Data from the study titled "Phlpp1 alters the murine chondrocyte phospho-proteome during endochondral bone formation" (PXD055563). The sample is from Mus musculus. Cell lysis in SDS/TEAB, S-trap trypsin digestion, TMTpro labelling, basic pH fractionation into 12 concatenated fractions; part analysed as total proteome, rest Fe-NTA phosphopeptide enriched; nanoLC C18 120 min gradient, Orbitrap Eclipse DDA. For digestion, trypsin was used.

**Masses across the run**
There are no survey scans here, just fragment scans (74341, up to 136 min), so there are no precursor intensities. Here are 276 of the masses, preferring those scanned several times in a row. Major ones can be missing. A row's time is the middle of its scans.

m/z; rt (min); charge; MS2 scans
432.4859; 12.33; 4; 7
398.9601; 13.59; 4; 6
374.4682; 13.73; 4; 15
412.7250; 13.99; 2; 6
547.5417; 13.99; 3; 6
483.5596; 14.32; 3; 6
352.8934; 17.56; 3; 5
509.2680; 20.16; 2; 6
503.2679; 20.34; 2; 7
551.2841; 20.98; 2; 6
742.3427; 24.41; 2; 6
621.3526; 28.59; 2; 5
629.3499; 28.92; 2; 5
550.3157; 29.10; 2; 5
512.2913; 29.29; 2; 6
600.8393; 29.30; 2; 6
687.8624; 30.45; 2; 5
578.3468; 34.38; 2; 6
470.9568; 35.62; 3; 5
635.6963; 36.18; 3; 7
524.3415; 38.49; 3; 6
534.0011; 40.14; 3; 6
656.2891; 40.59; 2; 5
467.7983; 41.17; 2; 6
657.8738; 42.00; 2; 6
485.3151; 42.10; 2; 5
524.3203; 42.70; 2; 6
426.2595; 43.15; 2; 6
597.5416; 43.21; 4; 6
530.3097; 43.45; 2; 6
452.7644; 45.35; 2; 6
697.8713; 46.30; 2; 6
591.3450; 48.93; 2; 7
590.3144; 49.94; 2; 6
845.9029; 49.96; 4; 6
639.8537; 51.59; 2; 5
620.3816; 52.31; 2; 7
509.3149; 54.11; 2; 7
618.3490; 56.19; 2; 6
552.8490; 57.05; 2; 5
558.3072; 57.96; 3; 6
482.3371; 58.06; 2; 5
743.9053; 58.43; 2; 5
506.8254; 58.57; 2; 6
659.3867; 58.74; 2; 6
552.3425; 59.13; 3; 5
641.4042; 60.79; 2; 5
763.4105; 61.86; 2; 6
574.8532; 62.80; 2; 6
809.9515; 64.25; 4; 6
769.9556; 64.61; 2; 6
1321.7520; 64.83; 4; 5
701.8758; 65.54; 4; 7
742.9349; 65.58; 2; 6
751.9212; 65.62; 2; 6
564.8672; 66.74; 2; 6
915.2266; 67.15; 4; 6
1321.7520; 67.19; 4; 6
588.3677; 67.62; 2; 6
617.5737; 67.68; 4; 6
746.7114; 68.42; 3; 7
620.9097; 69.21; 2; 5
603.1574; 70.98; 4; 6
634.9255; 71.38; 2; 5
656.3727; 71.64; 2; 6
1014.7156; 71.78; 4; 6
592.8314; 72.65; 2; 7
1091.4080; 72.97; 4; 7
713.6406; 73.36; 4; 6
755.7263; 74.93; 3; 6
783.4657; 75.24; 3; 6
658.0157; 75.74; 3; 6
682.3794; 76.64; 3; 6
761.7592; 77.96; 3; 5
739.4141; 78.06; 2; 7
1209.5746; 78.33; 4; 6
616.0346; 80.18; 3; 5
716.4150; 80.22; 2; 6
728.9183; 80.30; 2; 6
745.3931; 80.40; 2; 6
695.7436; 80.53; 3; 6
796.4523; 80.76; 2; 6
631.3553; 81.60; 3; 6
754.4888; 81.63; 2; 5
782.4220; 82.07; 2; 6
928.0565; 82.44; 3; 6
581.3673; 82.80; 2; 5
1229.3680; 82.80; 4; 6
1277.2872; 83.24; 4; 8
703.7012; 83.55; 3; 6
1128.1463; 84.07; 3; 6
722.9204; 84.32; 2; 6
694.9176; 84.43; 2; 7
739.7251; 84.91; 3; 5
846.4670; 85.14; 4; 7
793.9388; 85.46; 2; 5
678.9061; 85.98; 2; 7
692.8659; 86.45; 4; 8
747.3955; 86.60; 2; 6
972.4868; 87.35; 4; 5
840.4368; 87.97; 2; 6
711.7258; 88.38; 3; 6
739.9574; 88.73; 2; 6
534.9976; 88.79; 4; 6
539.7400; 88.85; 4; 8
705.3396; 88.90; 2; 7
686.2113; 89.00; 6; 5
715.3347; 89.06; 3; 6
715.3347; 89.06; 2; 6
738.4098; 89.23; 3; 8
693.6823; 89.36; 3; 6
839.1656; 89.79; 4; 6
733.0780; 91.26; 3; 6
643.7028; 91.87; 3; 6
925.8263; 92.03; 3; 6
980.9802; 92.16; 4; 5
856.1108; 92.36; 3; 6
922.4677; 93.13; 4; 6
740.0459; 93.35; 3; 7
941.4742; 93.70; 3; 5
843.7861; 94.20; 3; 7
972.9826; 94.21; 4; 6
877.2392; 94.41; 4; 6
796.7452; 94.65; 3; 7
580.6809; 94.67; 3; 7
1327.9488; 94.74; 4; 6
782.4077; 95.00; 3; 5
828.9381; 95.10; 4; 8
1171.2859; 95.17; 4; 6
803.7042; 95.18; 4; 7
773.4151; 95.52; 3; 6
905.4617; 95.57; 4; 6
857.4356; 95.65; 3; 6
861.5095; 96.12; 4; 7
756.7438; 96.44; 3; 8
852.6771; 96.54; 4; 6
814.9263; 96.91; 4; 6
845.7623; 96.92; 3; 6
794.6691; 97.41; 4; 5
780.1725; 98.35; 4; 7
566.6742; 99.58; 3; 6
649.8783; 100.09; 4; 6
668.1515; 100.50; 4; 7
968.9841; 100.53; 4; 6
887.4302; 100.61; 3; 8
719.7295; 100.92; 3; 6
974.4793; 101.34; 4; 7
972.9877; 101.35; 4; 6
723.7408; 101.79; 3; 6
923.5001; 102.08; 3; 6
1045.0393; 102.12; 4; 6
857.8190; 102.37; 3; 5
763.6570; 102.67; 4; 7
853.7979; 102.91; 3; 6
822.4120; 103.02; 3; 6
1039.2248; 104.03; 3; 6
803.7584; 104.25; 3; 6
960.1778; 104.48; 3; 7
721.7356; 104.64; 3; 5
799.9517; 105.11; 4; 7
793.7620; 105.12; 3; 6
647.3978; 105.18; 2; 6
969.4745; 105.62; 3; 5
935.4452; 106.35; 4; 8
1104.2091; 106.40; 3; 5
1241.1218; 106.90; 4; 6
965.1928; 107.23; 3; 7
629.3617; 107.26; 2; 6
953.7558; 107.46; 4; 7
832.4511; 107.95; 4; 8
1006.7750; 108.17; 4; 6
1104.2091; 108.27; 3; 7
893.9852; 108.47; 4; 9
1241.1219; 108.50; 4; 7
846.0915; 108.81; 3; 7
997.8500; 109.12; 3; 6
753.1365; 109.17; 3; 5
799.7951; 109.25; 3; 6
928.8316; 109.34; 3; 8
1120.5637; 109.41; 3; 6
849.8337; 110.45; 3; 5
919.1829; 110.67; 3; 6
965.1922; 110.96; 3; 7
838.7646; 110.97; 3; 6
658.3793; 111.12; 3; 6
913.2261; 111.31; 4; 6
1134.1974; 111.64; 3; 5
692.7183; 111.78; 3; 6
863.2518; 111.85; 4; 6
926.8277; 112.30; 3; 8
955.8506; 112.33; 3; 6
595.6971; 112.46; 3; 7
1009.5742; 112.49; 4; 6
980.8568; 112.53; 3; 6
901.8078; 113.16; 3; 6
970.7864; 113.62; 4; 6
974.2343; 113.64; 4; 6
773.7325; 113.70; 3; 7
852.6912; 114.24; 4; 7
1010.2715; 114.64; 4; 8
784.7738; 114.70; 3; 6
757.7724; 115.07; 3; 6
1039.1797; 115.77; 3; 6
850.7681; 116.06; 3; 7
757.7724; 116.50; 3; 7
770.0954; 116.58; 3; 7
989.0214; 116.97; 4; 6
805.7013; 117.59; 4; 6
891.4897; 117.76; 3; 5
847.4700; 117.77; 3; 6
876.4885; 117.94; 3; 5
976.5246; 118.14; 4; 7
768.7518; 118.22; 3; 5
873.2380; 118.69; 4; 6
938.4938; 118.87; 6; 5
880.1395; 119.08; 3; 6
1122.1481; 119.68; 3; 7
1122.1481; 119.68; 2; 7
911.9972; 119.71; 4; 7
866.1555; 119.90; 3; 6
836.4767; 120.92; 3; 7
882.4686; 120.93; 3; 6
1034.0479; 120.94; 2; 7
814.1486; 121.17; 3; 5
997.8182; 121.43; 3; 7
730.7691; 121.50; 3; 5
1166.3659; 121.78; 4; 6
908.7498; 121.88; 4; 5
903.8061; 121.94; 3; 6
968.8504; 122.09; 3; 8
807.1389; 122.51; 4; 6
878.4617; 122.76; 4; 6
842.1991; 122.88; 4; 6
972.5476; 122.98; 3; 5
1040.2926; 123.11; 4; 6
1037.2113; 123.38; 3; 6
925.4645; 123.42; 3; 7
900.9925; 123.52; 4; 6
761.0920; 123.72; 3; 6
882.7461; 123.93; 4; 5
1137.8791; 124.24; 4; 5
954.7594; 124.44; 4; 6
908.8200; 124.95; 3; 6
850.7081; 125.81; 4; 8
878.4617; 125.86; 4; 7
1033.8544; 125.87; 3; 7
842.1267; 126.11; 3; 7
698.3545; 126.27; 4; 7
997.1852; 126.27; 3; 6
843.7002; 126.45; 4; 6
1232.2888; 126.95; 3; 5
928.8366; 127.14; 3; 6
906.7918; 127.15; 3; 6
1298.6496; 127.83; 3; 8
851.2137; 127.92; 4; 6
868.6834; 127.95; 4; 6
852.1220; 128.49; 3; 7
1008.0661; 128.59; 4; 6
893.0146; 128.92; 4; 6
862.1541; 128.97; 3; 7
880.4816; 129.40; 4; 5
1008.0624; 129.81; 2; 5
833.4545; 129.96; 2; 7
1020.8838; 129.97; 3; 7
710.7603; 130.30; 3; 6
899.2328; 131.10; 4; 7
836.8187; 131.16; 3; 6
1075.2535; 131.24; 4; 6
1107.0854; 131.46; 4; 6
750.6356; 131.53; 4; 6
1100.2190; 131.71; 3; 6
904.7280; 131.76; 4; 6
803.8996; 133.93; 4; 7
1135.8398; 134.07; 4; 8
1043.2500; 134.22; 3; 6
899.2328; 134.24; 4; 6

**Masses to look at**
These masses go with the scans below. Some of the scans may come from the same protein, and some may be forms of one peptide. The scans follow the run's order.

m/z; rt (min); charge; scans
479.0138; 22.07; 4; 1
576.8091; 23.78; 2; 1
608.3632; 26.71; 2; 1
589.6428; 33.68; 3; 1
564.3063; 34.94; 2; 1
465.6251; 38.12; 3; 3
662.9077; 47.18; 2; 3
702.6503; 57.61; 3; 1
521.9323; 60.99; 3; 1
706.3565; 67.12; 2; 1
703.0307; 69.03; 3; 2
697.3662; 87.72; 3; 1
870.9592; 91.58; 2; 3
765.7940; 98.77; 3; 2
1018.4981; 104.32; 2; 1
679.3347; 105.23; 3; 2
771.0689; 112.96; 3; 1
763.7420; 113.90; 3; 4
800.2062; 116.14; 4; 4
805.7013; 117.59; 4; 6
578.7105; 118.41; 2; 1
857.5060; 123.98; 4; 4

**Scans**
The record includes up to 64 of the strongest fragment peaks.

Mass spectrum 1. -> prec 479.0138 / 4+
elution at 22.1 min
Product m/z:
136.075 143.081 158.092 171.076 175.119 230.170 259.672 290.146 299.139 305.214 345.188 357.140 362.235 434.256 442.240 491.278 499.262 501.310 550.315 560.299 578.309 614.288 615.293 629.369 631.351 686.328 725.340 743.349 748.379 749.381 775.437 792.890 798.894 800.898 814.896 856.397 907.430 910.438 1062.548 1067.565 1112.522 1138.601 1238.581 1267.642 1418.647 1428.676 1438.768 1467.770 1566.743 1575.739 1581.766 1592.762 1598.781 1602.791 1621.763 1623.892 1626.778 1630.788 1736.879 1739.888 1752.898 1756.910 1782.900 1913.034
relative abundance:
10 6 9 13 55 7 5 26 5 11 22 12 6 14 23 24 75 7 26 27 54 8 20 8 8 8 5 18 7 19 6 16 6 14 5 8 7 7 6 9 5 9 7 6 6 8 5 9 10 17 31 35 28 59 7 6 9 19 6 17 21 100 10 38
Labelled peaks:
175.119 → y1
290.146 → y2
1067.565 → y6
1138.601 → y7
1267.642 → y8
362.235 → b1
259.672 → b2^2+
775.437 → b4
1062.548 → b7
1623.892 → b9
158.092 → y1-17
501.310 → b2-17
629.369 → b3-17
1913.034 → precursor
305.214 → tag ion
ID: [TMTpro]-GRQEASEK[TMTpro]EDR (fairly confident, 90%)

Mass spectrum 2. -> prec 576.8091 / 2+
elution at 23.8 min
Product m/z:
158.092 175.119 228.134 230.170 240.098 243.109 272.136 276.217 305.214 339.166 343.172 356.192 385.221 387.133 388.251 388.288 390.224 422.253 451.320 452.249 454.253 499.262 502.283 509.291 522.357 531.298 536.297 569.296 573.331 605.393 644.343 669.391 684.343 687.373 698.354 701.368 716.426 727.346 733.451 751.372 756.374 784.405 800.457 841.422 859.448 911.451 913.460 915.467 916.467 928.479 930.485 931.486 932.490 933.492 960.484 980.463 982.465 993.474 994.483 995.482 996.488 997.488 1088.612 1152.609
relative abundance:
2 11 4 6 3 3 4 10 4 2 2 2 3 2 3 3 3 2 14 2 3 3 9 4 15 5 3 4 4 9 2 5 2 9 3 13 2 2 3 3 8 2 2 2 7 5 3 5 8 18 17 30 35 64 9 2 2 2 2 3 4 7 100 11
Labelled peaks:
175.119 → y1
644.343 → y5
701.368 → y6
452.249 → b1
751.372 → b4
158.092 → y1-17
272.136 → y2-17
385.221 → y3-17
499.262 → y4-17
684.343 → y6-17
573.331 → b3-64
687.373 → b4-64
800.457 → b5-64
960.484 → b6-18
1152.609 → precursor
305.214 → tag ion
ID: [TMTpro]-M[Oxidation]GQNLNR (fairly confident, 90%)

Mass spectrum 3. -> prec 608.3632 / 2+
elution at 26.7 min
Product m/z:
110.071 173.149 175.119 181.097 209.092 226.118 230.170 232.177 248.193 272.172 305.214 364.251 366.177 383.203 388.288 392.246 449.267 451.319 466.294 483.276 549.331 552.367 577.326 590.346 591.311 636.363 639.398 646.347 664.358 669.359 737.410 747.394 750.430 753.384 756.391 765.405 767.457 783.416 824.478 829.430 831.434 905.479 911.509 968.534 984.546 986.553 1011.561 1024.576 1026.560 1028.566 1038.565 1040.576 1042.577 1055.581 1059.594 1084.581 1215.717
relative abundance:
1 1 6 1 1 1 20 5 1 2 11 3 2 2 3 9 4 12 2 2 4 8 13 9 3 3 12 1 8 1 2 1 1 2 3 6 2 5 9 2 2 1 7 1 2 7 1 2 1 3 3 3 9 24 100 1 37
Labelled peaks: nothing assigned
ID: unassigned

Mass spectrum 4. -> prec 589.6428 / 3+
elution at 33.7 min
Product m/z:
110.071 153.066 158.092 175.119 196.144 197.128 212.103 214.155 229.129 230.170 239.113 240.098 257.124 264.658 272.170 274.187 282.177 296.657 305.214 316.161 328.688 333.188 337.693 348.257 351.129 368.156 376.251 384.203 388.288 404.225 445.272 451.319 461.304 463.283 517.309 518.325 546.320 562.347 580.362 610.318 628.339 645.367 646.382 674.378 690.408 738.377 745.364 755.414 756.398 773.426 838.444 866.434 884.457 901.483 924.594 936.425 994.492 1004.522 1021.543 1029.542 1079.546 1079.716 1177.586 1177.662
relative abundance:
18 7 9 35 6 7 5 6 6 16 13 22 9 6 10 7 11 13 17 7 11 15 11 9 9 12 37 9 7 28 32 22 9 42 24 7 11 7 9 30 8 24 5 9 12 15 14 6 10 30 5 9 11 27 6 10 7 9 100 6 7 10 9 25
Labelled peaks:
175.119 → y1
333.188 → y3
404.225 → y4
517.309 → y5
645.367 → y6
773.426 → y7
901.483 → y8
1029.542 → y9
376.251 → b1
463.283 → b2
610.318 → b3
738.377 → b4
866.434 → b5
994.492 → b6
158.092 → y1-17
229.129 → y2-17
316.161 → y3-17
628.339 → y6-17
755.414 → y7-18
756.398 → y7-17
884.457 → y8-17
445.272 → b2-18
546.320 → b3-64
674.378 → b4-64
348.257 → a1
838.444 → a5
257.124 → int QQ
305.214 → tag ion
ID: [TMTpro]-ASM[Oxidation]QQQQQLASAR (confident, 99%)

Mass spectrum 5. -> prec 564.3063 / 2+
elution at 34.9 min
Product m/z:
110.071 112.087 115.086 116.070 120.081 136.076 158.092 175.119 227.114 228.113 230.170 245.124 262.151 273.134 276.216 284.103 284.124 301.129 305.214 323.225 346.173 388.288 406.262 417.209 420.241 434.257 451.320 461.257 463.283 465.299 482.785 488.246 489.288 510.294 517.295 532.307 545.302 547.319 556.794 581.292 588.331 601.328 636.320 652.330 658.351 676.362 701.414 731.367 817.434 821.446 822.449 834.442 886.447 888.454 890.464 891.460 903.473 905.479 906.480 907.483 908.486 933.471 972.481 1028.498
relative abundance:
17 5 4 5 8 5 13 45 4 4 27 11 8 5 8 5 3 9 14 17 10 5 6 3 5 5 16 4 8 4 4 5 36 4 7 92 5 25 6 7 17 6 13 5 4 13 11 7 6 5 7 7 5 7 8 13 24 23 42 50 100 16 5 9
Labelled peaks:
175.119 → y1
262.151 → y2
547.319 → y5
676.362 → y6
581.292 → b2
652.330 → b3
158.092 → y1-17
245.124 → y2-17
346.173 → y3-17
658.351 → y6-18
517.295 → b2-64
588.331 → b3-64
701.414 → b4-64
532.307 → precursor-64^2+
112.087 → immonium R-17
305.214 → tag ion
ID: [TMTpro]-M[Oxidation]EALTSR (confident, 99%)

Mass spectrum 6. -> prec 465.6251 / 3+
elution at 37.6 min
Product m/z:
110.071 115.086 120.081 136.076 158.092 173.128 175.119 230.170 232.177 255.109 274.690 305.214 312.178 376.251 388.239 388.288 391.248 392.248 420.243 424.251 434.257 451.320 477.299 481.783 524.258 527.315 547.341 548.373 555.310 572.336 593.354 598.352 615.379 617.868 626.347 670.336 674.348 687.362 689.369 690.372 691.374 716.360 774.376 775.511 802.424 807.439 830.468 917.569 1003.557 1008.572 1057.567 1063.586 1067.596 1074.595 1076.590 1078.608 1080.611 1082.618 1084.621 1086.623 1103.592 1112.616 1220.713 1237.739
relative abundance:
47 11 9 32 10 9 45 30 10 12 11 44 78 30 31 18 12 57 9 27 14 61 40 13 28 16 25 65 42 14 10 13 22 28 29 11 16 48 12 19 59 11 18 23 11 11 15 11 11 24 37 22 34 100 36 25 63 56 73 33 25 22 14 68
Labelled peaks:
451.320 → y1
548.373 → y2
274.690 → y2^2+
376.251 → b1
477.299 → b2
424.251 → b5^2+
830.468 → b5-17
305.214 → tag ion
ID: [TMTpro]-ATVRDPK[TMTpro] (fairly confident, 90%)

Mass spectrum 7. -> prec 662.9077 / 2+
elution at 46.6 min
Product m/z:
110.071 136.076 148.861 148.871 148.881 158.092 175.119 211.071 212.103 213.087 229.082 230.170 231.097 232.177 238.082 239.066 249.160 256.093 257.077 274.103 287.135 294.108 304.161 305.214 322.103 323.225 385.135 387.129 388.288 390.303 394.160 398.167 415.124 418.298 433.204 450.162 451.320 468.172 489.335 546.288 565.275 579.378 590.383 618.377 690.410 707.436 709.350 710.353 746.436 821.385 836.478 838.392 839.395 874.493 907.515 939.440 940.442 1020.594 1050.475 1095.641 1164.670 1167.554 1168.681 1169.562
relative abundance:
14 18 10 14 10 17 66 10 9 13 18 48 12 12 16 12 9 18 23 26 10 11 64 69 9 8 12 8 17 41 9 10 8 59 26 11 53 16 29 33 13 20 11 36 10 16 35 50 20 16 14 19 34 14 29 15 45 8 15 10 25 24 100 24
Labelled peaks:
451.320 → y1
836.478 → y5
907.515 → y6
418.298 → b1
489.335 → b2
874.493 → b6
590.383 → y3-17
390.303 → a1
305.214 → tag ion
ID: [TMTpro]-LADNGVK[TMTpro] (tentative, 55%)

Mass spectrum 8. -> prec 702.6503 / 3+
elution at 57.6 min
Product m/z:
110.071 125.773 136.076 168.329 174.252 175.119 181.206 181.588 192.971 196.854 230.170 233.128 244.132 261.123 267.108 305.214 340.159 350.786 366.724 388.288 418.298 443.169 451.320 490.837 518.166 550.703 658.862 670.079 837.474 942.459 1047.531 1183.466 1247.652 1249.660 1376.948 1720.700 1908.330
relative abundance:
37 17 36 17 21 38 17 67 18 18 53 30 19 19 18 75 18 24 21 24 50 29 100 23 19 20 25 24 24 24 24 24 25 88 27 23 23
Labelled peaks: nothing assigned
ID: unassigned

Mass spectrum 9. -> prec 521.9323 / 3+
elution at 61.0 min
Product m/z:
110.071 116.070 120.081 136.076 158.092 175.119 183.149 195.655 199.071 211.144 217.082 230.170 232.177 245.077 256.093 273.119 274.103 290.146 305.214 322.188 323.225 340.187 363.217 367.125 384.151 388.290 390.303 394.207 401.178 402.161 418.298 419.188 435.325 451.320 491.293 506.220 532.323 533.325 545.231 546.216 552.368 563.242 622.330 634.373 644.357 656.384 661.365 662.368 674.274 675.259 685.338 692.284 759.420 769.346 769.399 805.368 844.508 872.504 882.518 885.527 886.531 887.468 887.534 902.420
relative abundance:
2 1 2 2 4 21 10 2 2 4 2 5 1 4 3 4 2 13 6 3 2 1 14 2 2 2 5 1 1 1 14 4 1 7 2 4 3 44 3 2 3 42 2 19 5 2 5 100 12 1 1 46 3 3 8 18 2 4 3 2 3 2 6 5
Labelled peaks:
175.119 → y1
290.146 → y2
419.188 → y3
506.220 → y4
563.242 → y5
692.284 → y6
805.368 → y7
902.420 → y8
418.298 → b1
533.325 → b2
662.368 → b3
759.420 → b4
872.504 → b5
158.092 → y1-17
273.119 → y2-17
401.178 → y3-18
402.161 → y3-17
545.231 → y5-18
546.216 → y5-17
674.274 → y6-18
675.259 → y6-17
644.357 → b3-18
390.303 → a1
634.373 → a3
844.508 → a5
183.149 → int PL-28
199.071 → int SE-18
211.144 → int PL
217.082 → int SE
245.077 → int DE
256.093 → int EGS-18
274.103 → int EGS
340.187 → int EPL
305.214 → tag ion
ID: [TMTpro]-IDEPLEGSEDR (confident, 99%)

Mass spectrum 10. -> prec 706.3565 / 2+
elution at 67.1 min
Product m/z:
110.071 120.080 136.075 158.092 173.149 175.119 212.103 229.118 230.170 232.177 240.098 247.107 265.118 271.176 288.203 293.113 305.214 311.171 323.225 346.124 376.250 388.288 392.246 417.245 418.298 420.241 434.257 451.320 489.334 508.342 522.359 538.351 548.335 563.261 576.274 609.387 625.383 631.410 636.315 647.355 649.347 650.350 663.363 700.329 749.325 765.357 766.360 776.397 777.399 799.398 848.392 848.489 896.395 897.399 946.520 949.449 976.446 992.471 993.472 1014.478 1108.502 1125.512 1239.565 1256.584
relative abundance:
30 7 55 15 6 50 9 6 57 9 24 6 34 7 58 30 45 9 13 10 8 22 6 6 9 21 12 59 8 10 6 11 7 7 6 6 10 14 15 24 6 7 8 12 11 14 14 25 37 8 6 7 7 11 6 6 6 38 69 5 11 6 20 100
Labelled peaks:
175.119 → y1
288.203 → y2
417.245 → y3
647.355 → y5
776.397 → y6
992.471 → y8
420.241 → b1
636.315 → b3
765.357 → b4
896.395 → b5
158.092 → y1-17
271.176 → y2-17
392.246 → a1
346.124 → int TDE
305.214 → tag ion
ID: [TMTpro]-N[Deamidated]TDEMVELR (confident, 99%)

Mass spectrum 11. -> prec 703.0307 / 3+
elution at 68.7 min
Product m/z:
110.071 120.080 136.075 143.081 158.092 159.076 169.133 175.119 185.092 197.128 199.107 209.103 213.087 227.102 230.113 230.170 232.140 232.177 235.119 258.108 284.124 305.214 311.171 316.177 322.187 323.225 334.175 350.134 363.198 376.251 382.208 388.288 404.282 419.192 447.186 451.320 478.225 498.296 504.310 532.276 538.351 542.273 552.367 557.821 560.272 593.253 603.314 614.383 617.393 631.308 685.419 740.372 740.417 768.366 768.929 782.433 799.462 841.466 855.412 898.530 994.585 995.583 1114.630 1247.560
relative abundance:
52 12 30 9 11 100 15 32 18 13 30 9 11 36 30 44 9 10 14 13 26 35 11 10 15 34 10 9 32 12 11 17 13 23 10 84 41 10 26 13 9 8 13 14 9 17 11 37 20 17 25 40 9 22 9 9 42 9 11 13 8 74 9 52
Labelled peaks:
451.320 → y1
614.383 → y2
685.419 → y3
799.462 → y4
898.530 → y5
995.583 → y6
498.296 → y6^2+
740.417 → y10^2+
768.929 → y11^2+
159.076 → b2
230.113 → b3
782.433 → y4-17
258.108 → int AAD
284.124 → int ADP
311.171 → int PVN
322.187 → int LAH
334.175 → int GYL
350.134 → int EGY
382.208 → int PVNA
447.186 → int PEGY
560.272 → int PEGYL
631.308 → int PEGYLA
110.071 → immonium H
136.075 → immonium Y
305.214 → tag ion
ID: SAADPEGYLAHPVNAYK[TMTpro] (confident, 99%)

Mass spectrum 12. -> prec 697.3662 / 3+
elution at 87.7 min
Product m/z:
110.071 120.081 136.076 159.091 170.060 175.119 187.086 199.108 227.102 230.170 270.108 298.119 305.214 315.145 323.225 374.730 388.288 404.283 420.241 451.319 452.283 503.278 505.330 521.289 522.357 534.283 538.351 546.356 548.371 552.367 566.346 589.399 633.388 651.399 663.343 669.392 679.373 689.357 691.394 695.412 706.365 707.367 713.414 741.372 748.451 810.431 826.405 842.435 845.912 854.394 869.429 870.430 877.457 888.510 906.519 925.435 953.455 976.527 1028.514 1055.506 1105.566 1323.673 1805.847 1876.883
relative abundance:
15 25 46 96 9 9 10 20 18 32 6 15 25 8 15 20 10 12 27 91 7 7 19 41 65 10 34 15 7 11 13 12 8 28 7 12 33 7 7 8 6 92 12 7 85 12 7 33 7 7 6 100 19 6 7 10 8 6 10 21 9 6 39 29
Labelled peaks:
451.319 → y1
522.357 → y2
651.399 → y3
748.451 → y4
374.730 → y4^2+
906.519 → y6
420.241 → b1
521.289 → b2
707.367 → b3
870.430 → b4
505.330 → y2-17
633.388 → y3-18
888.510 → y6-18
503.278 → b2-18
689.357 → b3-18
679.373 → a3
842.435 → a4
199.108 → int TP
227.102 → int PE
315.145 → int WQ
136.076 → immonium Y
159.091 → immonium W
305.214 → tag ion
ID: [TMTpro]-DTWYWQGTPEAK[TMTpro] (confident, 99%)

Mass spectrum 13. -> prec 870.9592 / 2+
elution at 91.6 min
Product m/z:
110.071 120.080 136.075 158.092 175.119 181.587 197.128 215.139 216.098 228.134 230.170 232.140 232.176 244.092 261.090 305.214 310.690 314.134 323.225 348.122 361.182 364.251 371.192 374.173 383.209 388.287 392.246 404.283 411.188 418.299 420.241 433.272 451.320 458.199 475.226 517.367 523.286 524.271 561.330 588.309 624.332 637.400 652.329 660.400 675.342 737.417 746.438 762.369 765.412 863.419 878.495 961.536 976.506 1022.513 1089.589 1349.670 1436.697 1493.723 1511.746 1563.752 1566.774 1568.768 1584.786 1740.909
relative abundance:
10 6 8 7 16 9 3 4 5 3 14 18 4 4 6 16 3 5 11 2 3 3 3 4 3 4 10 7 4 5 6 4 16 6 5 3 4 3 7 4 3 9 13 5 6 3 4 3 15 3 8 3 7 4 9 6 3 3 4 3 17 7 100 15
Labelled peaks:
175.119 → y1
232.140 → y2
361.182 → y3
475.226 → y4
588.309 → y5
675.342 → y6
762.369 → y7
863.419 → y8
976.506 → y9
1089.589 → y10
1349.670 → y12
392.246 → b1
523.286 → b2
652.329 → b3
765.412 → b4
878.495 → b5
158.092 → y1-17
458.199 → y4-17
961.536 → b6-18
364.251 → a1
624.332 → a3
737.417 → a4
1740.909 → precursor
374.173 → int MEL
305.214 → tag ion
ID: [TMTpro]-SMELLTSSLNEGR (confident, 99%)

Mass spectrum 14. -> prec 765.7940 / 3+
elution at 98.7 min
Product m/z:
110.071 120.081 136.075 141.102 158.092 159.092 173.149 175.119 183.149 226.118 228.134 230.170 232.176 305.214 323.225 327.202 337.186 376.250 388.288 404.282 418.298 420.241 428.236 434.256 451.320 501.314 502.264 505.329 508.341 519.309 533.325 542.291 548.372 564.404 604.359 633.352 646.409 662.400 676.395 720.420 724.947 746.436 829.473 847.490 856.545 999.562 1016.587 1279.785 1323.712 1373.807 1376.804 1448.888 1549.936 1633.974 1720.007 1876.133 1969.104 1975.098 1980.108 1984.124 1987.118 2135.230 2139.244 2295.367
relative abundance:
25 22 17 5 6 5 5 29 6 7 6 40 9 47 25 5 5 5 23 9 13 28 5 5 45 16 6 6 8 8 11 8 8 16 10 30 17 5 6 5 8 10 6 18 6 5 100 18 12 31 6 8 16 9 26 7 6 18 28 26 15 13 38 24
Labelled peaks:
175.119 → y1
662.400 → y5
1016.587 → y9
1448.888 → y10
724.947 → y10^2+
1549.936 → y11
1876.133 → y14
420.241 → b1
519.309 → b2
633.352 → b3
746.436 → b4
847.490 → b5
1279.785 → b6
1633.974 → b10
158.092 → y1-17
999.562 → y9-17
829.473 → b5-18
2295.367 → precursor
327.202 → int VNI
502.264 → int PASVF
120.081 → immonium F
305.214 → tag ion
ID: [TMTpro]-DVNITK[TMTpro]PASVFVQLR (confident, 99%)

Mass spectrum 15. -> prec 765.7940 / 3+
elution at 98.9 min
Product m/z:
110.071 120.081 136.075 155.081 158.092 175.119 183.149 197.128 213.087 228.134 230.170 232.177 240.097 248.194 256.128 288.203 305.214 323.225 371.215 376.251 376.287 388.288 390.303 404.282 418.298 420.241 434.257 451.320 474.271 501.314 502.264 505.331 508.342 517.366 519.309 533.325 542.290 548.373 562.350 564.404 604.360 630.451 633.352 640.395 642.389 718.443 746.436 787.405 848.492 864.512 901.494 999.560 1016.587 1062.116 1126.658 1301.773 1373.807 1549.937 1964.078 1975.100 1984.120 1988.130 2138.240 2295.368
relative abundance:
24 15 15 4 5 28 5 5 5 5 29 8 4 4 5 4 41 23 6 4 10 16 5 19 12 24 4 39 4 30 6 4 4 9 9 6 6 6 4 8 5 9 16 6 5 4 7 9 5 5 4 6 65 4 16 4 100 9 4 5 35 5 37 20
The same precursor as scan 14 and at about the same time. Recurring here: that scan's b1, b2, b3, b4, y1, y9 and y11.
Labelled peaks:
175.119 → y1
288.203 → y2
848.492 → y7
1016.587 → y9
1549.937 → y11
420.241 → b1
519.309 → b2
633.352 → b3
746.436 → b4
640.395 → b6^2+
158.092 → y1-17
999.560 → y9-17
718.443 → a4
2295.368 → precursor
256.128 → int PAS
474.271 → int VFVQ
502.264 → int PASVF
120.081 → immonium F
305.214 → tag ion
ID: [TMTpro]-DVNITK[TMTpro]PASVFVQLR (confident, 99%)

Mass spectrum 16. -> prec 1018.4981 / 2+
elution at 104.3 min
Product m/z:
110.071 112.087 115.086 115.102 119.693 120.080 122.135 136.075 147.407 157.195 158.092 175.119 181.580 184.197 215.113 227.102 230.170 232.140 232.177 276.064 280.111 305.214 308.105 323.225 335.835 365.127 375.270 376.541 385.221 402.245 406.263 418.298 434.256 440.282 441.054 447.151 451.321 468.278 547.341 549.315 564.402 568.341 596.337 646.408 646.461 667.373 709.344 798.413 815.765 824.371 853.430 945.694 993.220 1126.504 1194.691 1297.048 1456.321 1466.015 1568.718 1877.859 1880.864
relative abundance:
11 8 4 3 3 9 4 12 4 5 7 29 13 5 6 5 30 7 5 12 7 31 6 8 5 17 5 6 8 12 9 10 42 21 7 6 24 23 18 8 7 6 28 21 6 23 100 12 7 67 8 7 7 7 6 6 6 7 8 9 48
Labelled peaks:
175.119 → y1
232.140 → y2
402.245 → y4
549.315 → y5
709.344 → y6
824.371 → y7
1568.718 → y14
468.278 → b1
596.337 → b2
667.373 → b3
798.413 → b4
158.092 → y1-17
215.113 → y2-17
385.221 → y4-17
440.282 → a1
568.341 → a2
276.064 → int DC[Carbamidomethyl]
280.111 → int C[Carbamidomethyl]F-28
308.105 → int C[Carbamidomethyl]F
365.127 → int C[Carbamidomethyl]FG
112.087 → immonium R-17
120.080 → immonium F
136.075 → immonium Y
305.214 → tag ion
ID: [TMTpro]-YQAMLSVDDC[Carbamidomethyl]FGLGR (confident, 99%)

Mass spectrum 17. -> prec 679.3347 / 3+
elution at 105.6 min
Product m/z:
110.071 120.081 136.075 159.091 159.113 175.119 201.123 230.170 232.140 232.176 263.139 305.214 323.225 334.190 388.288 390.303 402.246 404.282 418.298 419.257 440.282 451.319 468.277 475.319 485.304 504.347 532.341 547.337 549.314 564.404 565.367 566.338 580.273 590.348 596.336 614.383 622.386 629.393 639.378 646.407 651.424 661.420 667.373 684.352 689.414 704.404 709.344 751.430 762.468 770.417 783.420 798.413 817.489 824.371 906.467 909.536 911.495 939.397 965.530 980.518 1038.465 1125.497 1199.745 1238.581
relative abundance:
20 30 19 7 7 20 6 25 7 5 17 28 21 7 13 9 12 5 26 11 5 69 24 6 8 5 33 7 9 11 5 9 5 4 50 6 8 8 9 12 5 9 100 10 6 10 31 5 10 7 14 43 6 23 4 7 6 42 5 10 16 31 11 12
The same neutral mass as scan 16, at another charge. Shared peaks include scan 16's b3, b4, y1, y2, y4, y5, y6 and y7.
Labelled peaks:
175.119 → y1
232.140 → y2
402.246 → y4
549.314 → y5
709.344 → y6
824.371 → y7
939.397 → y8
1038.465 → y9
1125.497 → y10
1238.581 → y11
468.277 → b1
596.336 → b2
667.373 → b3
798.413 → b4
911.495 → b5
980.518 → b6-18
440.282 → a1
639.378 → a3
770.417 → a4
201.123 → int LS
120.081 → immonium F
136.075 → immonium Y
305.214 → tag ion
ID: [TMTpro]-YQAMLSVDDC[Carbamidomethyl]FGLGR (confident, 99%)

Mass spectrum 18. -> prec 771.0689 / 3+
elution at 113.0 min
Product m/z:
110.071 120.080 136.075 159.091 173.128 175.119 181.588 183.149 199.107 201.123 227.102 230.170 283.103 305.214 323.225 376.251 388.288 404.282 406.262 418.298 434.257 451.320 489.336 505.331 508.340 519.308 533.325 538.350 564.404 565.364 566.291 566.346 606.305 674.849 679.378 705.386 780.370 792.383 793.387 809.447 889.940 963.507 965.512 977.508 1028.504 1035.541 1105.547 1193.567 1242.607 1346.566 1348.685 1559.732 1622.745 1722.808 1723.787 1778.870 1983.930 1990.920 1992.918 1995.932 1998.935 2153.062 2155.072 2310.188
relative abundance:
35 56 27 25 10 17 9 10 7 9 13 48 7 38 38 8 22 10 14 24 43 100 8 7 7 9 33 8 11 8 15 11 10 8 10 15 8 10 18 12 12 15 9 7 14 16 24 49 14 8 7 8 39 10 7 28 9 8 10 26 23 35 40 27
Labelled peaks:
451.320 → y1
1348.685 → y9
674.849 → y9^2+
1778.870 → y13
889.940 → y13^2+
434.257 → b1
533.325 → b2
963.507 → b6
1559.732 → b11
406.262 → a1
505.331 → a2
120.080 → immonium F
305.214 → tag ion
ID: [TMTpro]-EVPFADLSNMEIGMK[TMTpro], carrying a sodium ion in place of a proton (+21.982 Da) at an undetermined site (doubtful, 25%)

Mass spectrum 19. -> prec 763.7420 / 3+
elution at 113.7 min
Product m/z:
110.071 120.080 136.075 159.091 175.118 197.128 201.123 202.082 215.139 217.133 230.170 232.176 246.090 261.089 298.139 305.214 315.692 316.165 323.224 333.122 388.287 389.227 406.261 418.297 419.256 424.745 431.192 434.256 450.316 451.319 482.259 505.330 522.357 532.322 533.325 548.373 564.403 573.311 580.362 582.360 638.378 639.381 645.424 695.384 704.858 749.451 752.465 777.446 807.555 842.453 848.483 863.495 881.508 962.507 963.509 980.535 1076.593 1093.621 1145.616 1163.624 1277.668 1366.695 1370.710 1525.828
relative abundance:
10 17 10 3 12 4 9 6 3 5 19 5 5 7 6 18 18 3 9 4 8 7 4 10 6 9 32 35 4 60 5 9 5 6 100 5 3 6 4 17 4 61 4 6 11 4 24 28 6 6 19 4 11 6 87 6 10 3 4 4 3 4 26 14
Labelled peaks:
451.319 → y1
582.360 → y2
639.381 → y3
752.465 → y4
881.508 → y5
434.256 → b1
533.325 → b2
777.446 → b4
848.483 → b5
963.509 → b6
1076.593 → b7
1163.624 → b8
1277.668 → b9
863.495 → y5-18
1145.616 → b8-18
406.261 → a1
505.330 → a2
749.451 → a4
197.128 → int VP
201.123 → int LS
202.082 → int SN
246.090 → int NM
261.089 → int ME
316.165 → int PFA
333.122 → int SNM
431.192 → int PFAD
120.080 → immonium F
305.214 → tag ion
ID: [TMTpro]-EVPFADLSNMEIGMK[TMTpro] (confident, 99%)

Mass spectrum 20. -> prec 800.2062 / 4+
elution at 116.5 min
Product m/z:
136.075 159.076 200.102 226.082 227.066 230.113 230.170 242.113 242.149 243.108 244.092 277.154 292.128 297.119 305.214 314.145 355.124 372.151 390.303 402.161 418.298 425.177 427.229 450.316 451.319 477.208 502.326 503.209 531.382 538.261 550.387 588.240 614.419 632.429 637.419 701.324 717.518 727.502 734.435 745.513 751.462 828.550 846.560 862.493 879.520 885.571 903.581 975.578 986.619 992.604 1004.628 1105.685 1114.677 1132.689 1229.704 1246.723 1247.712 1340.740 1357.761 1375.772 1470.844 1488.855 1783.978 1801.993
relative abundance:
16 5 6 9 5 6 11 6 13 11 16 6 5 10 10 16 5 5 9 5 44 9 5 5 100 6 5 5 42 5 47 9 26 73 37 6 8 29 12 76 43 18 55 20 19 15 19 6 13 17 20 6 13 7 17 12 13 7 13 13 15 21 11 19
Labelled peaks:
451.319 → y1
550.387 → y2
637.419 → y3
751.462 → y4
879.520 → y5
992.604 → y6
1105.685 → y7
418.298 → b1
531.382 → b2
632.429 → b3
745.513 → b4
846.560 → b5
903.581 → b6
1004.628 → b7
1132.689 → b8
1247.712 → b9
1375.772 → b10
1488.855 → b11
1801.993 → b14
862.493 → y5-17
975.578 → y6-17
614.419 → b3-18
727.502 → b4-18
828.550 → b5-18
885.571 → b6-18
986.619 → b7-18
1114.677 → b8-18
1229.704 → b9-18
1357.761 → b10-18
1470.844 → b11-18
1783.978 → b14-18
390.303 → a1
717.518 → a4
159.076 → int TG
200.102 → int AQ
230.113 → int TQ
242.149 → int QI
243.108 → int QN
244.092 → int QD
277.154 → int YL
292.128 → int QY
314.145 → int QNA
372.151 → int QDQ
402.161 → int GTQD
427.229 → int IQNA
477.208 → int NAQY
136.075 → immonium Y
305.214 → tag ion
ID: [TMTpro]-IITITGTQDQIQNAQYLLQNSVK[TMTpro] (confident, 99%)

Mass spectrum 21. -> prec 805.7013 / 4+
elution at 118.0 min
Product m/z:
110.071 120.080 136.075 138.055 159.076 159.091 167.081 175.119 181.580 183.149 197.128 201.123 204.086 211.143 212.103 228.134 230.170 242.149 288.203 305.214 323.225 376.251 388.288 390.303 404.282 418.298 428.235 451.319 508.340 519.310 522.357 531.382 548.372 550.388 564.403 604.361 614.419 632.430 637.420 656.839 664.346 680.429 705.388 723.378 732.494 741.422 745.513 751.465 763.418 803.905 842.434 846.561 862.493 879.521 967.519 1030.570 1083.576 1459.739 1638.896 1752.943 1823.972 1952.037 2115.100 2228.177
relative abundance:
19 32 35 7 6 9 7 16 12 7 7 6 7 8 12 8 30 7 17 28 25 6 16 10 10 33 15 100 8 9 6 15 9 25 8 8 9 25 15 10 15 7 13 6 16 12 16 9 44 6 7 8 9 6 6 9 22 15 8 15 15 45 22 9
Compared with scan 20, the neutral mass is about 21.98 Da heavier. The peaks in common include scan 20's b3, b4, b5, y1, y2, y3, y4 and y5. Moved by the same mass: that scan's b14 to 1823.972.
Labelled peaks:
451.319 → y1
550.388 → y2
637.420 → y3
751.465 → y4
879.521 → y5
418.298 → b1
531.382 → b2
632.430 → b3
745.513 → b4
846.561 → b5
1638.896 → b12
1752.943 → b13
1823.972 → b14
1952.037 → b15
2115.100 → b16
2228.177 → b17
862.493 → y5-17
614.419 → b3-18
390.303 → a1
159.076 → int TG
242.149 → int QI
136.075 → immonium Y
305.214 → tag ion
ID: [TMTpro]-IITITGTQDQIQNAQYLLQNSVK[TMTpro] with a sodium ion in place of a proton (+21.982 Da) (unlocalised) (fairly confident, 90%)

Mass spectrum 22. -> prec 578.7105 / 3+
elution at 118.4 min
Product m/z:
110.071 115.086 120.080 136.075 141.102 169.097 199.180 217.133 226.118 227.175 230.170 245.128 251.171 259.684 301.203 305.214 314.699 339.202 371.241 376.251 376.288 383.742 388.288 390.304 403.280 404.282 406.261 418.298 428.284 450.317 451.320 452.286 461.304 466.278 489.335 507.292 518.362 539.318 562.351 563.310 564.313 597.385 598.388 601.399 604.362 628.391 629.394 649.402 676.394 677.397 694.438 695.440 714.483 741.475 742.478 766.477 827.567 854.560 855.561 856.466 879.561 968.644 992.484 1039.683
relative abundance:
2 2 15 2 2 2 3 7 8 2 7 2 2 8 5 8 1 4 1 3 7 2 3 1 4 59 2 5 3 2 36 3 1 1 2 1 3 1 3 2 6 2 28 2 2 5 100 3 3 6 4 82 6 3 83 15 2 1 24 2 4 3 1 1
Labelled peaks:
451.320 → y1
598.388 → y2
695.440 → y3
766.477 → y4
383.742 → y4^2+
879.561 → y5
404.282 → b1
629.394 → b3
742.478 → b4
855.561 → b5
968.644 → b6
1039.683 → b7
376.288 → a1
601.399 → a3
714.483 → a4
827.567 → a5
141.102 → int AP-28
169.097 → int AP
199.180 → int LL-28
217.133 → int PF-28
226.118 → int PQ
227.175 → int LL
245.128 → int PF
339.202 → int PQL
452.286 → int PQLL
120.080 → immonium F
305.214 → tag ion
ID: [TMTpro]-VPQLLIAPFK[TMTpro] (confident, 99%)

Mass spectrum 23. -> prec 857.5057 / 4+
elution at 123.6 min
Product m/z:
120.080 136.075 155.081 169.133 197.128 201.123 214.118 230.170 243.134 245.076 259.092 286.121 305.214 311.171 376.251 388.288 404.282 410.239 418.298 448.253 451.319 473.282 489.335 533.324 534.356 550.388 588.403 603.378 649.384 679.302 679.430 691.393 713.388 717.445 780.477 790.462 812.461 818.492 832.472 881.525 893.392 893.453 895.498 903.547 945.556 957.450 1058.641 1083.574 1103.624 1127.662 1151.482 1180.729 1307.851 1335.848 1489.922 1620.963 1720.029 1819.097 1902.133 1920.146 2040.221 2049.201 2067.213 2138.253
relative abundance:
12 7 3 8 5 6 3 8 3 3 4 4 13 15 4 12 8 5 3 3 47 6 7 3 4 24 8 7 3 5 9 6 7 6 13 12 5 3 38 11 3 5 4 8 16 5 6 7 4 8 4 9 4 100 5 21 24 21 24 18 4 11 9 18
Labelled peaks:
451.319 → y1
1620.963 → y8
691.393 → y13^3+
404.282 → b1
588.403 → b3
717.445 → b4
903.547 → b15^2+
2040.221 → b17
305.214 → tag ion
ID: [TMTpro]-VALEGLRPTIPPGISPHVC[Carbamidomethyl]K[TMTpro]LMK[TMTpro] isolated at M+1 (tentative, 55%)

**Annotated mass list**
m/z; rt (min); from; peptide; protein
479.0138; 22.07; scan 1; [TMTpro]-GRQEASEK[TMTpro]EDR; Lrrc47
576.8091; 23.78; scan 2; [TMTpro]-M[Oxidation]GQNLNR; Ilk
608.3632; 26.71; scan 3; unlabelled; -
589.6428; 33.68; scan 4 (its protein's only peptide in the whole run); [TMTpro]-ASM[Oxidation]QQQQQLASAR; Chtop (rests on one peptide)
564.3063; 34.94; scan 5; [TMTpro]-M[Oxidation]EALTSR; P4ha2
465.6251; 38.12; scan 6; [TMTpro]-ATVRDPK[TMTpro]; P4ha2
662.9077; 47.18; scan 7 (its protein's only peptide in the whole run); [TMTpro]-LADNGVK[TMTpro] (uncertain); Nlrp14, if the peptide is right (rests on one peptide)
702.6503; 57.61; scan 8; unlabelled; -
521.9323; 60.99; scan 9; [TMTpro]-IDEPLEGSEDR; Hnrnpk
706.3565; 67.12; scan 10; [TMTpro]-N[Deamidated]TDEMVELR; Hnrnpk
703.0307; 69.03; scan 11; SAADPEGYLAHPVNAYK[TMTpro]; P4ha2
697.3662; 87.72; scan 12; [TMTpro]-DTWYWQGTPEAK[TMTpro]; Loxl4
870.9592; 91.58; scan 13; [TMTpro]-SMELLTSSLNEGR; Efl1
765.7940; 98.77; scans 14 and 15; [TMTpro]-DVNITK[TMTpro]PASVFVQLR; Nfkb1
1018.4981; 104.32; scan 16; [TMTpro]-YQAMLSVDDC[Carbamidomethyl]FGLGR; P4ha2
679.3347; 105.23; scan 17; [TMTpro]-YQAMLSVDDC[Carbamidomethyl]FGLGR; P4ha2
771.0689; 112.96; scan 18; [TMTpro]-EVPFADLSNMEIGMK[TMTpro], carrying a sodium ion in place of a proton (+21.982 Da) at an undetermined site (only a guess); Ilk, if the peptide is right
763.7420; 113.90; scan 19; [TMTpro]-EVPFADLSNMEIGMK[TMTpro]; Ilk
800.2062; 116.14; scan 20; [TMTpro]-IITITGTQDQIQNAQYLLQNSVK[TMTpro]; Hnrnpk
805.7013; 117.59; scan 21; [TMTpro]-IITITGTQDQIQNAQYLLQNSVK[TMTpro], carrying a sodium ion in place of a proton (+21.982 Da) at an undetermined site; Hnrnpk
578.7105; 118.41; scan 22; [TMTpro]-VPQLLIAPFK[TMTpro]; P4ha2
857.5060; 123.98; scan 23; [TMTpro]-VALEGLRPTIPPGISPHVC[Carbamidomethyl]K[TMTpro]LMK[TMTpro] isolated at M+1 (uncertain); Ilk, if the peptide is right

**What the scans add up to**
- Scans 2 and 19: 2 peptides of Scaffold protein ILK (Ilk, O55222). These scans cover residues 155-161 and 389-403 of its 452 residues. Scans 18 and 23 may belong here too.
- Scans 5, 6, 11, 16, 17 and 22: 5 peptides of Prolyl 4-hydroxylase subunit alpha-2 (P4ha2, Q60716). These scans cover residues 67-90, 162-176, 321-330 and 366-372 of its 537 residues.
- Scans 9, 10, 20 and 21: 3 peptides of Heterogeneous nuclear ribonucleoprotein K (Hnrnpk, P61979). These scans cover residues 38-46 and 423-456 of its 463 residues.